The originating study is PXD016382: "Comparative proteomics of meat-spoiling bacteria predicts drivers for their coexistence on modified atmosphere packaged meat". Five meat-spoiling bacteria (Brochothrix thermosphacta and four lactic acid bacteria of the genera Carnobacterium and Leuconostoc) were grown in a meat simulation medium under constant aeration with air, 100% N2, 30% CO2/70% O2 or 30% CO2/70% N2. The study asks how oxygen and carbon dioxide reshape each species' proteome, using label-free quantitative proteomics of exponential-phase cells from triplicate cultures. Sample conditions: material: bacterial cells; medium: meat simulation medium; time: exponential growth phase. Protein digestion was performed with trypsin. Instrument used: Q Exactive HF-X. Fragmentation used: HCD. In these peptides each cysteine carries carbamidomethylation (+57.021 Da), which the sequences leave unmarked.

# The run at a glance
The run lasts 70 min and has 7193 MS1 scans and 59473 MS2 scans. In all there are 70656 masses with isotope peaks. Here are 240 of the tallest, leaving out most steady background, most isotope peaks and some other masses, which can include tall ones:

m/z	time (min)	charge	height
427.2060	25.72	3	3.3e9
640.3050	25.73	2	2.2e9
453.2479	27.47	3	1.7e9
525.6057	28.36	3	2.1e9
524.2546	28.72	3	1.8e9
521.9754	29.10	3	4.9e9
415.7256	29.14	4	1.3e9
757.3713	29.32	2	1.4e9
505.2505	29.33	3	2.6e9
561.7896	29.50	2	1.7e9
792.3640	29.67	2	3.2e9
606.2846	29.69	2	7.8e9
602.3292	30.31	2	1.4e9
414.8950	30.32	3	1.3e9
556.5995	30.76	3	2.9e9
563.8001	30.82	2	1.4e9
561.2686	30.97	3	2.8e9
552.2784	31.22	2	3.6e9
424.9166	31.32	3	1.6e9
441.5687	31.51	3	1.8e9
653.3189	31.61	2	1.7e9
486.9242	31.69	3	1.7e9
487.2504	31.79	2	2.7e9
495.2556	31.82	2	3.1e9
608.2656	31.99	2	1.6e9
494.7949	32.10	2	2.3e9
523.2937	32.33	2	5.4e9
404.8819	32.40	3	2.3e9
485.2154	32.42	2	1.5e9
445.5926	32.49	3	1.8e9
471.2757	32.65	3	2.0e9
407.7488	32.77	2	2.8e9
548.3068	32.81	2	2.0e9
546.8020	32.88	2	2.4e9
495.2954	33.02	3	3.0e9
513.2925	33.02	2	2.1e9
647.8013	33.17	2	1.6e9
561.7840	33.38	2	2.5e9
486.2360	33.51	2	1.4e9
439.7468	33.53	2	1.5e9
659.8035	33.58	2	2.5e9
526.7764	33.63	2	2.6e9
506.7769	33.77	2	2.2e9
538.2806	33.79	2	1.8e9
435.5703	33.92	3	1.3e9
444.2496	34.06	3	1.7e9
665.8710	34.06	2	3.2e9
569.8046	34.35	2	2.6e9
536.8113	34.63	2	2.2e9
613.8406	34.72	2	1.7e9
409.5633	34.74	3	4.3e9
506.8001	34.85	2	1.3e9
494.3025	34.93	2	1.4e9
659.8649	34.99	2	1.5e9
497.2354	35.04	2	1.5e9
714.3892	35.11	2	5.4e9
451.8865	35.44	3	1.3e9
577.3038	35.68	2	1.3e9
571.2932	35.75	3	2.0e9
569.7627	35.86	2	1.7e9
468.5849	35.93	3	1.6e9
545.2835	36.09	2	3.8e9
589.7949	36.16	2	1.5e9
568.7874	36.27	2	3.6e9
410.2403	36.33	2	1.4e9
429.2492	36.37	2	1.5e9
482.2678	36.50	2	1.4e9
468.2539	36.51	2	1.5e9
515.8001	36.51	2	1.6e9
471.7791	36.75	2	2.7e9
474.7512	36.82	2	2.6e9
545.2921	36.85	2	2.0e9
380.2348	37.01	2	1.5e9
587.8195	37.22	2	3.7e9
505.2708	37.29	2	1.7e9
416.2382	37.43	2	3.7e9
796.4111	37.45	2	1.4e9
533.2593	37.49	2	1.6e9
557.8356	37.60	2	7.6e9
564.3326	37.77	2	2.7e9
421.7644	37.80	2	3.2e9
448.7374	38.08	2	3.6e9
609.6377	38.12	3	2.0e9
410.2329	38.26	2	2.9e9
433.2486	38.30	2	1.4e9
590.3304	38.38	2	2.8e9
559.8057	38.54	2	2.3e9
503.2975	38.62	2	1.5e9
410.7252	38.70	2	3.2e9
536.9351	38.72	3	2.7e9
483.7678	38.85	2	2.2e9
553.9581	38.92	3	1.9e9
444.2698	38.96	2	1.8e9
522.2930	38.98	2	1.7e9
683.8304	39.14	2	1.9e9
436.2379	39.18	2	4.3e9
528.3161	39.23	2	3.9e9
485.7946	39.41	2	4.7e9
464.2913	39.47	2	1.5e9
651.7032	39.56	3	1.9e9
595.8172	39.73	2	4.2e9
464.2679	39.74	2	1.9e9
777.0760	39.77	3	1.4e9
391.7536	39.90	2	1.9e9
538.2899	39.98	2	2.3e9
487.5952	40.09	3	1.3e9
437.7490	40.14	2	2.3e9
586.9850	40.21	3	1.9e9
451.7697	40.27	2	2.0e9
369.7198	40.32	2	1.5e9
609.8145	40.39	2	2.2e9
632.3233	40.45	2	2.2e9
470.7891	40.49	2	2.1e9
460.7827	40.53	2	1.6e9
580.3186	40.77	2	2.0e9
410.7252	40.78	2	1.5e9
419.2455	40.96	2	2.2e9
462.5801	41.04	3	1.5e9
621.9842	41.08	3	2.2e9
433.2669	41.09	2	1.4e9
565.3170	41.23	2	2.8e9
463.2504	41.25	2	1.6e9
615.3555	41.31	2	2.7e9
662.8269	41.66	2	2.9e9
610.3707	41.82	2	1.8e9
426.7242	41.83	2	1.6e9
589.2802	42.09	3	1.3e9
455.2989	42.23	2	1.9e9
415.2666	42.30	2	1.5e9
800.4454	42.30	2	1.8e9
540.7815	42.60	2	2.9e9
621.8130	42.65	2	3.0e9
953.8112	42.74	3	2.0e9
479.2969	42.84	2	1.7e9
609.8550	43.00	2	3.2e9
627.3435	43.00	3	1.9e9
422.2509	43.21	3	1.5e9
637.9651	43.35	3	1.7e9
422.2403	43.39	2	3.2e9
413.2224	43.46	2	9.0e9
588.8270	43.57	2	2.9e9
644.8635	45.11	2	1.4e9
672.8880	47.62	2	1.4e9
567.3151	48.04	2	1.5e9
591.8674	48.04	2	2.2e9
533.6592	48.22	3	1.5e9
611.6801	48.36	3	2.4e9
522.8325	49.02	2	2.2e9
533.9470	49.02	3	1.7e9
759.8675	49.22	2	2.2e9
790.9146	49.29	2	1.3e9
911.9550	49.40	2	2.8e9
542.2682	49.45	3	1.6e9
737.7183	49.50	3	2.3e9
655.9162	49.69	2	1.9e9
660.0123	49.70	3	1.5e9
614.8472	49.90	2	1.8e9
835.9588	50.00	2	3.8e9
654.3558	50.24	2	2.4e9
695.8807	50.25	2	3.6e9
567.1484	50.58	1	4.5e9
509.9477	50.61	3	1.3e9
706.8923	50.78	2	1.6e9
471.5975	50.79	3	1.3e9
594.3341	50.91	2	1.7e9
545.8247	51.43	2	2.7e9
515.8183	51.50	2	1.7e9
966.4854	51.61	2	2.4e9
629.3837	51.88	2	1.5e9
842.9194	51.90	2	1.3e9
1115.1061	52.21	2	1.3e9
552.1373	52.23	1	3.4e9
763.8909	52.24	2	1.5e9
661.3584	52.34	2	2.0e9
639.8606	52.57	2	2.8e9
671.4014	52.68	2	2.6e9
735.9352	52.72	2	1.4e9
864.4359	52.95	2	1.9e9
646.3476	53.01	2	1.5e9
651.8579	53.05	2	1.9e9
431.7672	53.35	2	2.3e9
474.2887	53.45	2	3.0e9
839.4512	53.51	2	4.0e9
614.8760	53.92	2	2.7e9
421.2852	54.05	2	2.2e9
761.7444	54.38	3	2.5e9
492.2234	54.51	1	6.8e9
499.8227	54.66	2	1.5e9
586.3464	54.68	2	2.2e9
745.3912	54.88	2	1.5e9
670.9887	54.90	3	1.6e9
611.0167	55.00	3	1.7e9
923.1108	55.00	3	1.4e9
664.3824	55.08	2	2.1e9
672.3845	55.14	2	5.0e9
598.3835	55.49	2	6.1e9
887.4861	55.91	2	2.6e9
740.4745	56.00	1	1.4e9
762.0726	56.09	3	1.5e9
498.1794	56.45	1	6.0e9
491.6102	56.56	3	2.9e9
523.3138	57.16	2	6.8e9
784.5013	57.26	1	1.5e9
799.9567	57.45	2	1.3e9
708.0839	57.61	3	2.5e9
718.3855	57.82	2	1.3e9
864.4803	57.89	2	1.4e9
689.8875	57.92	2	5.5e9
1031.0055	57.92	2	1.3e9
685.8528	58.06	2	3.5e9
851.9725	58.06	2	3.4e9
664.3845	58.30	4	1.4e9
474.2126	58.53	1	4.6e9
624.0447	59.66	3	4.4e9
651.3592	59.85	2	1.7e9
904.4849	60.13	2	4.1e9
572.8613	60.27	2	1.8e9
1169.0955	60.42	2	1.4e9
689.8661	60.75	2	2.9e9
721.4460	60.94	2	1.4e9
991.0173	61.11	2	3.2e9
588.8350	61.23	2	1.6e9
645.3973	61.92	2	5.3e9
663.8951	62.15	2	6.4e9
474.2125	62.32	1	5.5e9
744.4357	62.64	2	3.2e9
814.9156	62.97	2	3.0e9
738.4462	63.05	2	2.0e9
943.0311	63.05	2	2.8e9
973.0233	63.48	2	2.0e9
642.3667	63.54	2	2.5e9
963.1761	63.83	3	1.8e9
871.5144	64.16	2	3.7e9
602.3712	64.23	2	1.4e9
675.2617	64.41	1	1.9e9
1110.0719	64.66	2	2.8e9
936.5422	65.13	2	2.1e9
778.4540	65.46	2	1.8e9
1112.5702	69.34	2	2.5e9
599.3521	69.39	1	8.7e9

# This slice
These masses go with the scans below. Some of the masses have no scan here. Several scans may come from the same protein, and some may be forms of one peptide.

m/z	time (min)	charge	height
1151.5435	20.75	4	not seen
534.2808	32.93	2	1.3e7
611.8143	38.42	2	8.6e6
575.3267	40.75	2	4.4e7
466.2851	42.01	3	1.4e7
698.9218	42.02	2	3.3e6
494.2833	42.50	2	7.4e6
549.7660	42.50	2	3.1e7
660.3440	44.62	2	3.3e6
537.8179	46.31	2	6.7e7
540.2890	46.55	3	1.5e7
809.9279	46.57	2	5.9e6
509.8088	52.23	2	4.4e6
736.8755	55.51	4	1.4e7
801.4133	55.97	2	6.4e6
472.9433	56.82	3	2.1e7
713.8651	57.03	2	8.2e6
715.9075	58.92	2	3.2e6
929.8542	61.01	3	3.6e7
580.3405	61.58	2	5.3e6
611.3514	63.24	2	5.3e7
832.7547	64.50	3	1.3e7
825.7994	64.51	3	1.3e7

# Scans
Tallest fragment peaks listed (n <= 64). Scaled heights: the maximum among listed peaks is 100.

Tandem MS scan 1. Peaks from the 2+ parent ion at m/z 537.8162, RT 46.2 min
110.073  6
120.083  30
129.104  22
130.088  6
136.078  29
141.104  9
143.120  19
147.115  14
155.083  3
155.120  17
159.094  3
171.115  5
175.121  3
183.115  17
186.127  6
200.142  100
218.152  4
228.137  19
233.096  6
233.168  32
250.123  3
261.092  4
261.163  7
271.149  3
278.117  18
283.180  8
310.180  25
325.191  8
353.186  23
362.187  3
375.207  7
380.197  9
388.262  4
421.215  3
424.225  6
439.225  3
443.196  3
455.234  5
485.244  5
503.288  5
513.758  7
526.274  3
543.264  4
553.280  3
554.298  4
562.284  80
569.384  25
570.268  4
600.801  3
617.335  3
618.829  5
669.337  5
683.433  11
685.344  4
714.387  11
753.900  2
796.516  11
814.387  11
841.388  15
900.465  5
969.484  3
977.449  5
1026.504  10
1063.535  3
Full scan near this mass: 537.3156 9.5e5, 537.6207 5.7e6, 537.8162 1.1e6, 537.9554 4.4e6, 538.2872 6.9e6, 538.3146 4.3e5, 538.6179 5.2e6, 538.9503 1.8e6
Likeliest peptide: unassigned

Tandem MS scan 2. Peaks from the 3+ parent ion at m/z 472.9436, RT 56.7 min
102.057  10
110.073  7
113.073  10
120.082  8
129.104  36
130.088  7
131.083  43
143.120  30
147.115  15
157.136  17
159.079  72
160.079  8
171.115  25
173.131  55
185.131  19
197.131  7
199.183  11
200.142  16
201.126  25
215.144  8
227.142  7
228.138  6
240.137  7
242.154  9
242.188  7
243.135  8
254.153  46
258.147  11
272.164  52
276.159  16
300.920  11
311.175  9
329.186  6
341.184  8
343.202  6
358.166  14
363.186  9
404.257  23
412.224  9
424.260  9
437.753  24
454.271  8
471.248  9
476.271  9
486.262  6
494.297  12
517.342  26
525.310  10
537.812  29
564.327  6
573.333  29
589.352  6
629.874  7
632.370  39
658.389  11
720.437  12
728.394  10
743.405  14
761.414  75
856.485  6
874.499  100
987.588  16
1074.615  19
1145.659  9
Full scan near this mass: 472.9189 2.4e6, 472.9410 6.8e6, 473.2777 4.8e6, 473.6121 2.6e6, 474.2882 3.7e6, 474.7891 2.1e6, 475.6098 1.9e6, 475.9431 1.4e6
Likeliest peptide: TGLASILEDLKEK 99%
Protein: Nudix hydrolase domain-containing protein (CKN69_05270, A0A4R9CIV7)
Interpreted peaks: 102.057 immonium E | 129.104 y1-H2O | 130.088 y1-NH3 | 131.083 a2 | 143.120 int. GL-CO | 147.115 y1 | 157.136 int. LA-CO | 159.079 b2 | 171.115 int. GL | 173.131 int. SI-CO | 185.131 int. LA | 201.126 int. SI | 215.144 int. LE-CO | 242.154 int. GLA | 242.188 int. LK | 243.135 int. LE | 254.153 b3-H2O | 258.147 y2-H2O | 272.164 b3 | 276.159 y2 | 329.186 int. GLAS | 343.202 b4 | 358.166 int. LED | 404.257 y3 | 412.224 b5-H2O | 437.753 y7²⁺ | 471.248 int. ILED | 486.262 int. EDLK | 494.297 y8²⁺ | 517.342 y4 | 525.310 b6-H2O | 537.812 y9²⁺ | 564.327 y10-H2O²⁺ | 573.333 y10²⁺ | 629.874 y11²⁺ | 632.370 y5 | 658.389 y12²⁺ | 743.405 y6-H2O | 761.414 y6 | 856.485 y7-H2O | 874.499 y7 | 987.588 y8 | 1074.615 y9 | 1145.659 y10

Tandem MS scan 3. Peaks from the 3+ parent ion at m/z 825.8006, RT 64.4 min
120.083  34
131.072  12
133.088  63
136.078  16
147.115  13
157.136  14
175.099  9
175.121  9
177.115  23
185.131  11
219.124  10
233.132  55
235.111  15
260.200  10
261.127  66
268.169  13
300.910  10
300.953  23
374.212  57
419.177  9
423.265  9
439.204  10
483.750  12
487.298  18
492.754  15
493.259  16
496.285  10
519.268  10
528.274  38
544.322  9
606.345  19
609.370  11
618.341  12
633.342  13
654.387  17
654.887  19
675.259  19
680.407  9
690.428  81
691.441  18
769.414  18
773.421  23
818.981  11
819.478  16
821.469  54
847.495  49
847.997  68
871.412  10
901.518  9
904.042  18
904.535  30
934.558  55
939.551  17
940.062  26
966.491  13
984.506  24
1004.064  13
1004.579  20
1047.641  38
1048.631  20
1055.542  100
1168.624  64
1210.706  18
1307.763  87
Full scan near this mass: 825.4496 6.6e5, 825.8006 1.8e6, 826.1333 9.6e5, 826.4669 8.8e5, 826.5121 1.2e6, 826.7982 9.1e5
Likeliest peptide: AINGHLYSQALPYLIMPVAYLK 99%
Protein: Uncharacterized protein (CKN69_01960, A0A2R7ZZM8)
Interpreted peaks: 136.078 immonium Y | 147.115 y1 | 157.136 a2 | 185.131 b2 | 233.132 int. PY-CO | 235.111 int. AY | 260.200 y2 | 261.127 int. PY | 268.169 int. PVA | 374.212 int. LPY | 423.265 y3 | 483.750 b9-H2O²⁺ | 487.298 int. LPYL | 492.754 b9²⁺ | 493.259 b5 | 519.268 b10-H2O²⁺ | 528.274 b10²⁺ | 544.322 int. PVAYL | 606.345 b6 | 618.341 int. PYLIM | 633.342 b12²⁺ | 654.387 y11²⁺ | 654.887 y11²⁺ isotope | 690.428 y6 | 769.414 b7 | 821.469 y7 | 934.558 y8 | 966.491 b9-H2O | 984.506 b9 | 1047.641 y9 | 1055.542 b10 | 1168.624 b11 | 1210.706 y10 | 1307.763 y11

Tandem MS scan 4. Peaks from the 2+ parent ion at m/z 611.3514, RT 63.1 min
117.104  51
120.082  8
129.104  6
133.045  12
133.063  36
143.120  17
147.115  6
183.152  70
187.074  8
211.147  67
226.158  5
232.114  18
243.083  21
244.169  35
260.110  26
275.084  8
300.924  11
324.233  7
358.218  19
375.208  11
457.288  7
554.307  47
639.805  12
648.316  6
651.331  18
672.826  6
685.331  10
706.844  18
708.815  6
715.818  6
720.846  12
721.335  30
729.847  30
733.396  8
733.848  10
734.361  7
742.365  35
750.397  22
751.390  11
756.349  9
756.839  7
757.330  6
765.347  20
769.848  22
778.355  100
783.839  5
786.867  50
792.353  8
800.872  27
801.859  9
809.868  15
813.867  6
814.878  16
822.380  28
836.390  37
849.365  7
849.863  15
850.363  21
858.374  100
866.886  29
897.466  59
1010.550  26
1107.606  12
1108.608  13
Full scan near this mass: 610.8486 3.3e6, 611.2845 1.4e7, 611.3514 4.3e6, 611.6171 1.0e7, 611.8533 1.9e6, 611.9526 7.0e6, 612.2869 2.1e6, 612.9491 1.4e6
Likeliest peptide: IPLFVFEMPK via the M+1 peak 99%
Protein: Nudix hydrolase domain-containing protein (CKN69_05270, A0A4R9CIV7)
Interpreted peaks: 120.082 immonium F | 129.104 y1-H2O | 147.115 y1 | 183.152 a2 | 211.147 b2 | 226.158 y2-H2O | 244.169 y2 | 324.233 b3 | 358.218 int. PLF | 375.208 y3 | 457.288 int. PLFV | 554.307 y9²⁺ | 651.331 y5 | 750.397 y6 | 897.466 y7 | 1010.550 y8 | 1107.606 y9 | 1108.608 y9 isotope

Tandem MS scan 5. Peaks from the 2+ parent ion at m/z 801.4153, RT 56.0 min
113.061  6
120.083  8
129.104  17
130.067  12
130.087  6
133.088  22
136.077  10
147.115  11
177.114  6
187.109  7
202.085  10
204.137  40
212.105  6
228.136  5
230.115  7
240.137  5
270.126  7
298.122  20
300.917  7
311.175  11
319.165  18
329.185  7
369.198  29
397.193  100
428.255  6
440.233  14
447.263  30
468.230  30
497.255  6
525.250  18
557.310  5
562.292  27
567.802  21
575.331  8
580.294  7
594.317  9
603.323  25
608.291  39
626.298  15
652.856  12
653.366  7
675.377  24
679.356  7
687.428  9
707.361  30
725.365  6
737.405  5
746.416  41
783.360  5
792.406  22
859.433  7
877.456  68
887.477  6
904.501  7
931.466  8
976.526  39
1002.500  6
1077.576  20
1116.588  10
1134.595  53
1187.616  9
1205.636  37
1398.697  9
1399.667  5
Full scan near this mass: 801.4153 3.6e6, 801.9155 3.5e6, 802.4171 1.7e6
Likeliest peptide: [-17.0265]-QWVAGTVMALDKDGK 99%
Protein: Nudix hydrolase domain-containing protein (CKN69_05270, A0A4R9CIV7)
Interpreted peaks: 129.104 y1-H2O | 130.087 y1-NH3 | 147.115 y1 | 187.109 y2-NH3 | 204.137 y2 | 212.105 int. AGT-H2O | 228.136 int. VAG | 230.115 int. AGT | 270.126 a2 | 298.122 b2 | 319.165 y3 | 329.185 int. VAGT | 369.198 a3 | 397.193 b3 | 428.255 int. ALDK | 440.233 a4 | 447.263 y4 | 468.230 b4 | 497.255 a5 | 525.250 b5 | 562.292 y5 | 567.802 y11²⁺ | 594.317 y12-H2O²⁺ | 603.323 y12²⁺ | 608.291 b6-H2O | 626.298 b6 | 652.856 y13²⁺ | 675.377 y6 | 707.361 b7-H2O | 725.365 b7 | 746.416 y7 | 792.406 p-H2O²⁺ | 877.456 y8 | 976.526 y9 | 1077.576 y10 | 1116.588 y11-H2O | 1134.595 y11 | 1187.616 y12-H2O | 1205.636 y12 | 1398.697 b13

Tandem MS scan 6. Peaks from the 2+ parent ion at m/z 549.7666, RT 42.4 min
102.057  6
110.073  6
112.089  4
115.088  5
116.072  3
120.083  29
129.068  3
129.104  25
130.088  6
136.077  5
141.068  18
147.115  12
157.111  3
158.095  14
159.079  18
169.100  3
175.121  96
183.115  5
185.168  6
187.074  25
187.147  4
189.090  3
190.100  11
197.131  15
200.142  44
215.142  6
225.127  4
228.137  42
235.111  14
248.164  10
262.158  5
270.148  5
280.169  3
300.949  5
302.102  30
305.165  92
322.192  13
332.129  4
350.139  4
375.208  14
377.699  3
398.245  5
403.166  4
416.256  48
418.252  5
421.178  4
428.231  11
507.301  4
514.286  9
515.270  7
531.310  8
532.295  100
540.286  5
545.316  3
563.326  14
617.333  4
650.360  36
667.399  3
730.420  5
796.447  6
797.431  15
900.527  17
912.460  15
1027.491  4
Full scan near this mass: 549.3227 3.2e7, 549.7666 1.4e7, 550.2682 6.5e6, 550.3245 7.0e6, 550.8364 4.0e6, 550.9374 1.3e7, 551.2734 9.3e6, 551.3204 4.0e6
Likeliest peptide: ADDFSFPATK 99%
Protein: Nudix hydrolase domain-containing protein (CKN69_05270, A0A4R9CIV7)
Interpreted peaks: 120.083 immonium F | 129.104 y1-H2O | 130.088 y1-NH3 | 147.115 y1 | 159.079 a2 | 187.074 b2 | 248.164 y2 | 270.148 int. PAT | 302.102 b3 | 332.129 int. DFS-H2O | 350.139 int. DFS | 398.245 y4-H2O | 416.256 y4 | 545.316 y5-H2O | 563.326 y5 | 650.360 y6 | 797.431 y7 | 912.460 y8 | 1027.491 y9

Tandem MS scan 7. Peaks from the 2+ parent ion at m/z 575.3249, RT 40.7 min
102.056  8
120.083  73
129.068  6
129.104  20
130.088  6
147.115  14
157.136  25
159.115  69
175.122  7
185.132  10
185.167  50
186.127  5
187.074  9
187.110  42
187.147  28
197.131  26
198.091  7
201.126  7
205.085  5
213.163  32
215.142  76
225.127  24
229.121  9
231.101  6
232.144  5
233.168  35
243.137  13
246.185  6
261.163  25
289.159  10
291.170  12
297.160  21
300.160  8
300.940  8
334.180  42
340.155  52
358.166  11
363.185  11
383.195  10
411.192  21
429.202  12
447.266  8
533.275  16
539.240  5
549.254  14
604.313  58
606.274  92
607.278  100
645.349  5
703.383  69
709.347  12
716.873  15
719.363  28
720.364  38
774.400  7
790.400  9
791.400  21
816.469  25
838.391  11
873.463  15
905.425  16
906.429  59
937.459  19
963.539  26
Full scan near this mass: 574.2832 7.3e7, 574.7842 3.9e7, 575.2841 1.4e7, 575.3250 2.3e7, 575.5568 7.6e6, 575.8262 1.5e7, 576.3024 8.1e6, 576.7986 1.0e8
Likeliest peptide: SVFLVANQSGK 99%
Protein: Nudix hydrolase domain-containing protein (CKN69_05270, A0A4R9CIV7)
Interpreted peaks: 120.083 immonium F | 129.104 y1-H2O | 130.088 y1-NH3 | 147.115 y1 | 159.115 a2 | 186.127 y2-H2O | 187.110 b2 | 291.170 y3 | 334.180 b3 | 447.266 b4 | 533.275 y5 | 604.313 y6 | 703.383 y7 | 816.469 y8 | 963.539 y9
Looks chimeric with: EIDALGGEMGR [z=2] - 175.122 y1 | 232.144 y2 | 243.137 b2 | 358.166 b3 | 363.185 y3 | 429.202 b4 | 549.254 y5 | 606.274 y6 | 719.363 y7 | 790.400 y8 | 905.425 y9

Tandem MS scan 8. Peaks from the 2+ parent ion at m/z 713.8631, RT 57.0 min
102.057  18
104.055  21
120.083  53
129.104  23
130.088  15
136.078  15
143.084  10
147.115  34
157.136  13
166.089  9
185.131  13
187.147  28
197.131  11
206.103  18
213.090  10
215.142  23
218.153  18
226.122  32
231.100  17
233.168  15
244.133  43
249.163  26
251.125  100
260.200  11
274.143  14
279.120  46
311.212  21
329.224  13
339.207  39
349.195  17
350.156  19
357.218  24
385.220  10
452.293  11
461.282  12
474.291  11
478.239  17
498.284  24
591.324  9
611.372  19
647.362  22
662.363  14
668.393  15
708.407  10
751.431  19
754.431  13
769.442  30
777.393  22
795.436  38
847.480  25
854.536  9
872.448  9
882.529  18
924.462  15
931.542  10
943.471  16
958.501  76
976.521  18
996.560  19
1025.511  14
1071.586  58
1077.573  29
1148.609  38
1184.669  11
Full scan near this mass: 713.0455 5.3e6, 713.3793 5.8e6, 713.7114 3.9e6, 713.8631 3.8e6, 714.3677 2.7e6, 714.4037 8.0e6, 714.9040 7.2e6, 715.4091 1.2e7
Likeliest peptide: no confident match

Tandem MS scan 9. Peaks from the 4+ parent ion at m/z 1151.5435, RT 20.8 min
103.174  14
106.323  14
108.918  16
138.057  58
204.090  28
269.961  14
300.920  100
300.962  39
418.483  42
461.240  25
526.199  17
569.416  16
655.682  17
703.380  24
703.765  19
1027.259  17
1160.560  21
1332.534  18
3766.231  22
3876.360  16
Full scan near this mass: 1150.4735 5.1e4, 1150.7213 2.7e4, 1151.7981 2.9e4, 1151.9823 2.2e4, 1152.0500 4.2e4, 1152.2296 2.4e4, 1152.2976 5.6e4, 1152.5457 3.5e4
Likeliest peptide: not identified

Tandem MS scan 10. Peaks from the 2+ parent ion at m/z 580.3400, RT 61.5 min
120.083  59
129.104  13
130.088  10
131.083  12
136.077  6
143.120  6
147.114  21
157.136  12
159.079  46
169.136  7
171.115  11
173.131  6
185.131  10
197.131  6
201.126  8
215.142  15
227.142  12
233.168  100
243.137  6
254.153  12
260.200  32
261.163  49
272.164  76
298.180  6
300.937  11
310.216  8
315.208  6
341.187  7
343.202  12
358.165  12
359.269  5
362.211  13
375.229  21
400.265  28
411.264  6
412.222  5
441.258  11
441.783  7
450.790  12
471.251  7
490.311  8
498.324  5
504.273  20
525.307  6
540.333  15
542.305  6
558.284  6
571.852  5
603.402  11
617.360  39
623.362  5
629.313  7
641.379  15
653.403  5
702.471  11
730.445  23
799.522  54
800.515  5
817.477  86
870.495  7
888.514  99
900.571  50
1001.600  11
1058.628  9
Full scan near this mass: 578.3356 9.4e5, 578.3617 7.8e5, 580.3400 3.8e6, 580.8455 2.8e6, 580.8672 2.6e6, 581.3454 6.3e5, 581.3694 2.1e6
Compared with scan 2, the neutral mass is about 257.14 Da lighter. Recurring here: scan 2's b2, b3, b4 and y1. Moved by the same mass: that scan's y4 to 260.200 (y2 here), y5 to 375.229 (y3 here), y6 to 504.273 (y4 here), y7 to 617.360 (y5 here), y8 to 730.445 (y6 here).
Likeliest peptide: TGLASILEDLK 99%
Protein: Nudix hydrolase domain-containing protein (CKN69_05270, A0A4R9CIV7)
Interpreted peaks: 129.104 y1-H2O | 130.088 y1-NH3 | 131.083 a2 | 143.120 int. GL-CO | 147.114 y1 | 157.136 int. LA-CO | 159.079 b2 | 171.115 int. GL | 173.131 int. SI-CO | 185.131 int. LA | 201.126 int. SI | 215.142 int. LE-CO | 243.137 int. LE | 254.153 b3-H2O | 260.200 y2 | 272.164 b3 | 315.208 a4 | 343.202 b4 | 358.165 int. LED | 375.229 y3 | 412.222 b5-H2O | 471.251 int. ILED | 504.273 y4 | 525.307 b6-H2O | 617.360 y5 | 730.445 y6 | 817.477 y7 | 888.514 y8 | 1001.600 y9 | 1058.628 y10

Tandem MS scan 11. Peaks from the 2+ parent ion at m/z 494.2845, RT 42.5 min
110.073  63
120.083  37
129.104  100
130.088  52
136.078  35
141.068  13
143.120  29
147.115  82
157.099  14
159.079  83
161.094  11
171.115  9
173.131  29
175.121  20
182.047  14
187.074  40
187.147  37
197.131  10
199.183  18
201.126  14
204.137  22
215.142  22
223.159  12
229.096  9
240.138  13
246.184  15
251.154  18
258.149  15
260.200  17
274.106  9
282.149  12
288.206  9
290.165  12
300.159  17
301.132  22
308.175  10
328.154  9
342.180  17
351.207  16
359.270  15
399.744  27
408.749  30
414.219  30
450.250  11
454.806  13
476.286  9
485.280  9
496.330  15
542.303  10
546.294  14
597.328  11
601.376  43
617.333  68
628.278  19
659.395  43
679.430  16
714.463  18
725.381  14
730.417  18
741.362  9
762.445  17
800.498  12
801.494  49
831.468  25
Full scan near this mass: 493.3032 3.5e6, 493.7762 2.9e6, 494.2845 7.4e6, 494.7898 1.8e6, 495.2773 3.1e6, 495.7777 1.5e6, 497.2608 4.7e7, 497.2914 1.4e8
Likeliest peptide: DASINNIIK 98%
Protein: TetR/AcrR family transcriptional regulator (CKN69_01205, A0A2R7ZYF6)
Interpreted peaks: 129.104 y1-H2O | 130.088 y1-NH3 | 147.115 y1 | 159.079 a2 | 187.074 b2 | 260.200 y2 | 274.106 b3 | 342.180 int. INN | 485.280 p-H2O²⁺ | 601.376 y5 | 714.463 y6 | 801.494 y7

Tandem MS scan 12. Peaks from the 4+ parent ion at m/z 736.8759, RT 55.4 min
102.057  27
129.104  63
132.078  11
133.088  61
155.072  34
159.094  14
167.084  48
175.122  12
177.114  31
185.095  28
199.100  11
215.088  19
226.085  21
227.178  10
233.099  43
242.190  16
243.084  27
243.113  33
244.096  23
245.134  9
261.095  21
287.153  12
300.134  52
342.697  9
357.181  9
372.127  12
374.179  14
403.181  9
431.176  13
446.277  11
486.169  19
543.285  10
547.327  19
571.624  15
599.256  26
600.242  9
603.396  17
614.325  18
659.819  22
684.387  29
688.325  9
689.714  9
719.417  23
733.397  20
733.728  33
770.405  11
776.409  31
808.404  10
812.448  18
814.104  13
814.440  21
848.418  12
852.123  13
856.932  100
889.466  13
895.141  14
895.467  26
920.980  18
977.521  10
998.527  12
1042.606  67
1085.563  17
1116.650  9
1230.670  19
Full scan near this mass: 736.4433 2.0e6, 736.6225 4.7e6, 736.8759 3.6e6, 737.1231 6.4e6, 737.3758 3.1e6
Likeliest peptide: EMENLEMLLKPSESNLSWQHTSALR via the M+1 peak 99%
Protein: Nudix hydrolase domain-containing protein (CKN69_05270, A0A4R9CIV7)
Interpreted peaks: 102.057 a1 | 159.094 immonium W | 167.084 int. PS-H2O | 175.122 y1 | 185.095 int. PS | 226.085 int. EN-H2O | 227.178 int. LL | 233.099 a2 | 242.190 int. LK | 243.084 b2-H2O | 244.096 int. EN | 245.134 int. ML | 261.095 b2 | 342.697 y6²⁺ | 357.181 int. ENL | 372.127 b3-H2O | 374.179 int. LEM | 446.277 y4 | 486.169 b4-H2O | 543.285 y9²⁺ | 547.327 y5 | 571.624 y15³⁺ | 599.256 b5-H2O | 600.242 b5-NH3 | 614.325 y16³⁺ | 684.387 y6 | 689.714 y18³⁺ | 733.397 y19³⁺ | 733.728 y19³⁺ isotope | 776.409 y20³⁺ | 808.404 y14²⁺ | 812.448 y7 | 814.104 y21³⁺ | 814.440 y21³⁺ isotope | 848.418 y15-NH3²⁺ | 852.123 y22³⁺ | 856.932 y15²⁺ | 895.141 y23³⁺ | 920.980 y16²⁺ | 977.521 y17²⁺ | 998.527 y8 | 1085.563 y9

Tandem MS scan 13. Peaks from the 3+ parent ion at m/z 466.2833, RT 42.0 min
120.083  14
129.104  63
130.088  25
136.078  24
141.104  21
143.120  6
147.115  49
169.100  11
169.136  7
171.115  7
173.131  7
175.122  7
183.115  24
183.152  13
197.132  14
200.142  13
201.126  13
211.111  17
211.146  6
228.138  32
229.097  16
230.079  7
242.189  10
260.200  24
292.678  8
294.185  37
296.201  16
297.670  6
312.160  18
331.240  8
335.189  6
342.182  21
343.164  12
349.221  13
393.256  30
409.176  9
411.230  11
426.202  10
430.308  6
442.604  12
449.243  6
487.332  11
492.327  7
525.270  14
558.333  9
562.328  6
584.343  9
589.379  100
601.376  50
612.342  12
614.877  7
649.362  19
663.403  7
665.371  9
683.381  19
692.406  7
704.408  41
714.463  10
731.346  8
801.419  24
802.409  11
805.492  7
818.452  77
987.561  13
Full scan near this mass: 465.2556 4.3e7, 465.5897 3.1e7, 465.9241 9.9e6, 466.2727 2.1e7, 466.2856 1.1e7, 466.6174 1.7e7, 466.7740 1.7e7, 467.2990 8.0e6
Relative to scan 11, this peptide measures about 409.27 Da heavier. Recurring here: scan 11's y1, y2, y5 and y6. Moved by the same mass: that scan's b3 to 683.381 (b7 here).
Likeliest peptide: APLKDASINNIIK 99%
Protein: TetR/AcrR family transcriptional regulator (CKN69_01205, A0A2R7ZYF6)
Interpreted peaks: 129.104 y1-H2O | 130.088 y1-NH3 | 141.104 a2 | 147.115 y1 | 169.100 b2 | 197.132 b4-NH3²⁺ | 242.189 y2-H2O | 260.200 y2 | 292.678 y5-NH3²⁺ | 342.182 int. INN | 349.221 y6-NH3²⁺ | 393.256 b4-NH3 | 442.604 y12³⁺ | 487.332 y4 | 558.333 y10²⁺ | 584.343 y5-NH3 | 601.376 y5 | 612.342 int. PLKDAS | 614.877 y11²⁺ | 663.403 y12²⁺ | 665.371 b7-H2O | 683.381 b7 | 714.463 y6 | 987.561 y9
Looks chimeric with: INDPVVFK [z=2] - 228.138 b2 | 294.185 y2 | 343.164 b3 | 492.327 y4 | 589.379 y5 | 704.408 y6 | 818.452 y7

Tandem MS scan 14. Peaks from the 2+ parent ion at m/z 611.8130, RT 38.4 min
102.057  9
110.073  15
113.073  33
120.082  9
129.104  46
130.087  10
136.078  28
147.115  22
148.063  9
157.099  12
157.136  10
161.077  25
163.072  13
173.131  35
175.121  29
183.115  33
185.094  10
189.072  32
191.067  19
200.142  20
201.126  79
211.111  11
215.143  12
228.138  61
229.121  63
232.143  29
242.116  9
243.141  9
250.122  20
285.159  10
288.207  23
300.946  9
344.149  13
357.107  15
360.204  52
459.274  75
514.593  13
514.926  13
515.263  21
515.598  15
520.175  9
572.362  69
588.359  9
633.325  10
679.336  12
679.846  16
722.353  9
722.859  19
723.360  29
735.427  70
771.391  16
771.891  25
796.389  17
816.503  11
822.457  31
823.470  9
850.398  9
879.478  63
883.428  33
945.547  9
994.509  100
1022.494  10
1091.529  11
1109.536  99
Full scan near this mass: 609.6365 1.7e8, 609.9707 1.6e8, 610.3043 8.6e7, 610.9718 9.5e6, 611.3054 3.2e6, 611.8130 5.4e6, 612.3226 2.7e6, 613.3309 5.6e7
Likeliest peptide: IDDGSYLVQGR 99%
Protein: HlyC/CorC family transporter (CKN69_08070, A0A2R7ZZD7)
Interpreted peaks: 136.078 immonium Y | 175.121 y1 | 200.142 int. VQ-CO | 201.126 a2 | 211.111 b2-H2O | 228.138 int. VQ | 229.121 b2 | 232.143 y2 | 285.159 int. VQG | 344.149 b3 | 360.204 y3 | 459.274 y4 | 572.362 y5 | 735.427 y6 | 822.457 y7 | 879.478 y8 | 994.509 y9 | 1091.529 y10-H2O | 1109.536 y10

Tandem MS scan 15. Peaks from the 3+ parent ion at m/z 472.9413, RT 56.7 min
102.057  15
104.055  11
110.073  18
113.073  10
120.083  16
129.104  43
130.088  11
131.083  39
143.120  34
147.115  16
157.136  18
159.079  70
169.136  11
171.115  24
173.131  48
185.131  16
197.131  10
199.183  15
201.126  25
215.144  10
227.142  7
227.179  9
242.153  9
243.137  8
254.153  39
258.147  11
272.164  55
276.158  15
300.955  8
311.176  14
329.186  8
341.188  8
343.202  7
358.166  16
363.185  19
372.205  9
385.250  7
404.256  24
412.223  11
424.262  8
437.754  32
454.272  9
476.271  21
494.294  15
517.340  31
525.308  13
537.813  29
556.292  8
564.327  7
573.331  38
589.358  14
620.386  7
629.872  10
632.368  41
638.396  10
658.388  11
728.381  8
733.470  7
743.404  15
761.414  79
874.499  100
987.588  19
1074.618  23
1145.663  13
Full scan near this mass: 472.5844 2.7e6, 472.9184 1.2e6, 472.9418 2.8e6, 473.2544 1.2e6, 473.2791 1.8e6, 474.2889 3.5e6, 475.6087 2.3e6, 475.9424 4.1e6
Same precursor as scan 2 and at about the same time. The peaks in common include that scan's y8, y8²⁺, y9, y9²⁺, y10, y10²⁺, y11²⁺ and y12²⁺.
Likeliest peptide: TGLASILEDLKEK 99%
Protein: Nudix hydrolase domain-containing protein (CKN69_05270, A0A4R9CIV7)
Interpreted peaks: 102.057 immonium E | 129.104 y1-H2O | 130.088 y1-NH3 | 131.083 a2 | 143.120 int. GL-CO | 147.115 y1 | 157.136 int. LA-CO | 159.079 b2 | 171.115 int. GL | 173.131 int. SI-CO | 185.131 int. LA | 199.183 int. IL-CO | 201.126 int. SI | 215.144 int. LE-CO | 227.179 int. IL | 242.153 int. GLA | 243.137 int. LE | 254.153 b3-H2O | 258.147 y2-H2O | 272.164 b3 | 276.158 y2 | 329.186 int. GLAS | 343.202 b4 | 358.166 int. LED | 372.205 y6-H2O²⁺ | 385.250 int. LASI | 404.256 y3 | 412.223 b5-H2O | 437.754 y7²⁺ | 494.294 y8²⁺ | 517.340 y4 | 525.308 b6-H2O | 537.813 y9²⁺ | 564.327 y10-H2O²⁺ | 573.331 y10²⁺ | 629.872 y11²⁺ | 632.368 y5 | 638.396 b7-H2O | 658.388 y12²⁺ | 743.404 y6-H2O | 761.414 y6 | 874.499 y7 | 987.588 y8 | 1074.618 y9 | 1145.663 y10

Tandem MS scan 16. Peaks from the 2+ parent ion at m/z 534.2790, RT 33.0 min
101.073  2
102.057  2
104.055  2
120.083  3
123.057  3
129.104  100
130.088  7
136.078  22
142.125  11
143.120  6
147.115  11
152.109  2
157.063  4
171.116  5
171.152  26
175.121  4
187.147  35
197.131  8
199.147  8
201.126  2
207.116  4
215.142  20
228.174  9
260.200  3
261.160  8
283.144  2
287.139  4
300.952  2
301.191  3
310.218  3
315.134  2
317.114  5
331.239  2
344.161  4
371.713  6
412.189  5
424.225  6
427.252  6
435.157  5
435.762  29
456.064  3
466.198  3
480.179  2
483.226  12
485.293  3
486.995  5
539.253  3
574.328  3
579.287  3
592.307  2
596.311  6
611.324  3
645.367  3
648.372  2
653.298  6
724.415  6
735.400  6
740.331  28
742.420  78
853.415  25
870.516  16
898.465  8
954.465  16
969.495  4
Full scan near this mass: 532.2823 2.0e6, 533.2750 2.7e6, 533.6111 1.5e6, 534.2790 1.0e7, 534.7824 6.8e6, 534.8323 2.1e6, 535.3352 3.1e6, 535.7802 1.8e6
Likeliest peptide: ITISNDYNK 99%
Protein: Uncharacterized protein (CKN69_01960, A0A2R7ZZM8)
Interpreted peaks: 129.104 y1-H2O | 130.088 y1-NH3 | 136.078 immonium Y | 147.115 y1 | 187.147 a2 | 197.131 b2-H2O | 215.142 b2 | 261.160 y2 | 310.218 b3-H2O | 317.114 int. SND | 424.225 y3 | 480.179 int. SNDY | 539.253 y4 | 653.298 y5 | 740.331 y6 | 853.415 y7 | 954.465 y8

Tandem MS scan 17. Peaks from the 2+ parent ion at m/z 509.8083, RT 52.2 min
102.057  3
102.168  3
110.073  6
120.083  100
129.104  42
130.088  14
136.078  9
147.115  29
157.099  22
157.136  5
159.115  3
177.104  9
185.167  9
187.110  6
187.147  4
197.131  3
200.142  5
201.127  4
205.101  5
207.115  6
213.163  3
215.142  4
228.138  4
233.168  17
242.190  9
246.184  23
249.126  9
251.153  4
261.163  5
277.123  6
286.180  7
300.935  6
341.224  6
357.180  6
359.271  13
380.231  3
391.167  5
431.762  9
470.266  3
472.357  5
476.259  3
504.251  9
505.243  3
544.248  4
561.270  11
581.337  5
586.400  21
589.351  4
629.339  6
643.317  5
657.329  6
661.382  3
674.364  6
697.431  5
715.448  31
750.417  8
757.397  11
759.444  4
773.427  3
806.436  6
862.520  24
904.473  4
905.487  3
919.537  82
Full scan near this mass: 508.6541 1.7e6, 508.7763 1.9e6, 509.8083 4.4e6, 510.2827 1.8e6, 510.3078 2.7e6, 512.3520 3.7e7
Likeliest peptide: VGFENLIVK 99%
Protein: HlyC/CorC family transporter (CKN69_08070, A0A2R7ZZD7)
Interpreted peaks: 102.057 immonium E | 120.083 immonium F | 129.104 a2 | 130.088 y1-NH3 | 147.115 y1 | 157.099 b2 | 177.104 int. GF-CO | 185.167 int. IV-CO | 200.142 int. NL-CO | 205.101 int. GF | 213.163 int. IV | 228.138 int. NL | 246.184 y2 | 249.126 int. FE-CO | 277.123 int. FE | 341.224 int. NLI | 357.180 int. ENL | 359.271 y3 | 391.167 int. FEN | 431.762 y7²⁺ | 470.266 int. ENLI | 472.357 y4 | 504.251 int. FENL | 586.400 y5 | 643.317 b6-NH3 | 697.431 y6-H2O | 715.448 y6 | 773.427 b7 | 862.520 y7 | 919.537 y8

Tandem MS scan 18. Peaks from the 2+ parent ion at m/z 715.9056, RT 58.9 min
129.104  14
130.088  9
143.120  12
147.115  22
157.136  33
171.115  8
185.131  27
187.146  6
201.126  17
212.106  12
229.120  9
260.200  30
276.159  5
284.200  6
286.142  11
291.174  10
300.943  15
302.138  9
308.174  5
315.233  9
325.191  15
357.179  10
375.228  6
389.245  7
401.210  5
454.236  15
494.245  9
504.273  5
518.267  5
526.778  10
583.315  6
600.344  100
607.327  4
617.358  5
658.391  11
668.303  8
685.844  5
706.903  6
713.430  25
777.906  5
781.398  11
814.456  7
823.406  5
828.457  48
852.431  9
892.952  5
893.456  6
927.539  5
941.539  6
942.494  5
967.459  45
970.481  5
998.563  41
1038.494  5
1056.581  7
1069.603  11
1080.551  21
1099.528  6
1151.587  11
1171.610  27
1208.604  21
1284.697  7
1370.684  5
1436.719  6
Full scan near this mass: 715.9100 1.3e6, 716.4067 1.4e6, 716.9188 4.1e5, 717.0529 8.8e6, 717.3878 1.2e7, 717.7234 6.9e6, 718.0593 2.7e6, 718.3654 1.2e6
Against scan 10, the neutral mass is about 271.13 Da heavier. Recurring here: that scan's y1, y2, y3, y4 and y5.
Likeliest peptide: DRTGLASILEDLK 99%
Protein: Nudix hydrolase domain-containing protein (CKN69_05270, A0A4R9CIV7)
Interpreted peaks: 129.104 y1-H2O | 130.088 y1-NH3 | 147.115 y1 | 260.200 y2 | 375.228 y3 | 504.273 y4 | 617.358 y5 | 658.391 y12²⁺ | 706.903 p-H2O²⁺ | 814.456 b8 | 927.539 b9 | 1056.581 b10 | 1171.610 b11 | 1284.697 b12

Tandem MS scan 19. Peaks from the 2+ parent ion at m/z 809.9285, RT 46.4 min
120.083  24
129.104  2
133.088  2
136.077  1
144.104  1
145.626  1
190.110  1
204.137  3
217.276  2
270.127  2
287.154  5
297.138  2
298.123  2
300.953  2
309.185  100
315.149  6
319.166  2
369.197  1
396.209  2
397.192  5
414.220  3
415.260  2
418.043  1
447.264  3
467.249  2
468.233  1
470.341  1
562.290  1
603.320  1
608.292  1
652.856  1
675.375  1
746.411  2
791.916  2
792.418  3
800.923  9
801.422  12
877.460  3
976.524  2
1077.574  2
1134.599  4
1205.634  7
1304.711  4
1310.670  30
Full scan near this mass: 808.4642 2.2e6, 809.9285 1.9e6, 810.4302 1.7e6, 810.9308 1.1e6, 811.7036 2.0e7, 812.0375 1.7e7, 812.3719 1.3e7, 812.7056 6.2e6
Compared with scan 5, this peptide measures about 17.03 Da heavier. Shared peaks include scan 5's y7, y8, y9, y10, y11, y12, y12²⁺ and y13²⁺. Moved by the same mass: scan 5's b2 to 315.149, b3 to 414.220.
Likeliest peptide: QWVAGTVMALDKDGK 99%
Protein: Nudix hydrolase domain-containing protein (CKN69_05270, A0A4R9CIV7)
Interpreted peaks: 129.104 y1-H2O | 204.137 y2 | 287.154 a2 | 297.138 b2-H2O | 298.123 b2-NH3 | 315.149 b2 | 319.166 y3 | 396.209 b3-H2O | 397.192 b3-NH3 | 414.220 b3 | 447.264 y4 | 467.249 b4-H2O | 468.233 b4-NH3 | 562.290 y5 | 603.320 y12²⁺ | 652.856 y13²⁺ | 675.375 y6 | 746.411 y7 | 800.923 p-H2O²⁺ | 801.422 p-NH3²⁺ | 877.460 y8 | 976.524 y9 | 1077.574 y10 | 1134.599 y11 | 1205.634 y12 | 1304.711 y13

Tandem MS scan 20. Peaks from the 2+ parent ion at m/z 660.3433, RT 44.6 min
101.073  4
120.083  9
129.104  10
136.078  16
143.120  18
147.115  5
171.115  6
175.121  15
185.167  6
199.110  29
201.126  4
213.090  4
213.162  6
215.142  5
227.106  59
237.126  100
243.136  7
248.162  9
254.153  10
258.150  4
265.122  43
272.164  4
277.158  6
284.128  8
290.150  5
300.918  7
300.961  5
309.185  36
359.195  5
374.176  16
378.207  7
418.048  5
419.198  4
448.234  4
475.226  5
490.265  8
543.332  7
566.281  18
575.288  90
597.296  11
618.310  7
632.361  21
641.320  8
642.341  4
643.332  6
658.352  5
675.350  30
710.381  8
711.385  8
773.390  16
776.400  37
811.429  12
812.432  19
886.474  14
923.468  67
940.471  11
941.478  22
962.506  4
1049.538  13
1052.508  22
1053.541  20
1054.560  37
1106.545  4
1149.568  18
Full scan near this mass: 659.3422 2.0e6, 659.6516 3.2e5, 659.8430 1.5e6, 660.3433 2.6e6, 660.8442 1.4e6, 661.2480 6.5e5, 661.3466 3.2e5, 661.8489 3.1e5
Likeliest peptide: GLPEFTGQSIDR 99%
Protein: Uncharacterized protein (CKN69_01960, A0A2R7ZZM8)
Interpreted peaks: 101.073 immonium Q | 120.083 immonium F | 143.120 a2 | 171.115 b2 | 175.121 y1 | 290.150 y2 | 374.176 int. PEF | 475.226 int. PEFT | 490.265 y4 | 566.281 y10-H2O²⁺ | 575.288 y10²⁺ | 675.350 y6 | 776.400 y7 | 923.468 y8 | 1052.508 y9 | 1149.568 y10
Looks chimeric with: TYLETLGYETK [z=2] - 147.115 y1 | 248.162 y2 | 265.122 b2 | 378.207 b3 | 597.296 y5 | 710.381 y6 | 811.429 y7 | 940.471 y8 | 941.478 b8

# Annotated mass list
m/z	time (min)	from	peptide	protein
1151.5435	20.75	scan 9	not assigned	-
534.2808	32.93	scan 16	ITISNDYNK	Uncharacterized protein (A0A2R7ZZM8)
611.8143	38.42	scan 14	IDDGSYLVQGR	HlyC/CorC family transporter (A0A2R7ZZD7)
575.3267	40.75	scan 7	SVFLVANQSGK	Nudix hydrolase domain-containing protein (A0A4R9CIV7)
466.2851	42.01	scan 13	APLKDASINNIIK	TetR/AcrR family transcriptional regulator (A0A2R7ZYF6)
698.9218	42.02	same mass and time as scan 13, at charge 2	APLKDASINNIIK	TetR/AcrR family transcriptional regulator (A0A2R7ZYF6)
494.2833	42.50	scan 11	DASINNIIK	TetR/AcrR family transcriptional regulator (A0A2R7ZYF6)
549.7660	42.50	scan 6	ADDFSFPATK	Nudix hydrolase domain-containing protein (A0A4R9CIV7)
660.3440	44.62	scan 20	GLPEFTGQSIDR	Uncharacterized protein (A0A2R7ZZM8)
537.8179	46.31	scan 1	not assigned	-
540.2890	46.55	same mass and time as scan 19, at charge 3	QWVAGTVMALDKDGK	Nudix hydrolase domain-containing protein (A0A4R9CIV7)
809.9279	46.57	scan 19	QWVAGTVMALDKDGK	Nudix hydrolase domain-containing protein (A0A4R9CIV7)
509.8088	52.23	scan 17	VGFENLIVK	HlyC/CorC family transporter (A0A2R7ZZD7)
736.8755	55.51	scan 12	EMENLEMLLKPSESNLSWQHTSALR via the M+1 peak	Nudix hydrolase domain-containing protein (A0A4R9CIV7)
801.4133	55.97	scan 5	[-17.0265]-QWVAGTVMALDKDGK	Nudix hydrolase domain-containing protein (A0A4R9CIV7)
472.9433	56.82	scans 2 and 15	TGLASILEDLKEK	Nudix hydrolase domain-containing protein (A0A4R9CIV7)
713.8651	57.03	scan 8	not assigned	-
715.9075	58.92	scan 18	DRTGLASILEDLK	Nudix hydrolase domain-containing protein (A0A4R9CIV7)
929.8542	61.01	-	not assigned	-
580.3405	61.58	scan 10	TGLASILEDLK	Nudix hydrolase domain-containing protein (A0A4R9CIV7)
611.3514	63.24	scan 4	IPLFVFEMPK via the M+1 peak	Nudix hydrolase domain-containing protein (A0A4R9CIV7)
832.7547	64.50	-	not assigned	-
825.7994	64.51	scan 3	AINGHLYSQALPYLIMPVAYLK	Uncharacterized protein (A0A2R7ZZM8)

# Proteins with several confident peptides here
- Scans 2, 4, 5, 6, 7, 10, 12, 15, 18 and 19: 8 peptides of Nudix hydrolase domain-containing protein (CKN69_05270, A0A4R9CIV7). These scans cover residues 5-40, 44-58 and 81-115 of its 129 residues.
- Scans 3, 16 and 20: 3 peptides of Uncharacterized protein (CKN69_01960, A0A2R7ZZM8). These scans cover residues 129-137 and 351-384 of its 480 residues.
- Scans 11 and 13: 2 peptides of TetR/AcrR family transcriptional regulator (CKN69_01205, A0A2R7ZYF6). These scans cover residues 28-40 of its 208 residues.
- Scans 14 and 17: 2 peptides of HlyC/CorC family transporter (CKN69_08070, A0A2R7ZZD7). These scans cover residues 279-287 and 357-367 of its 436 residues.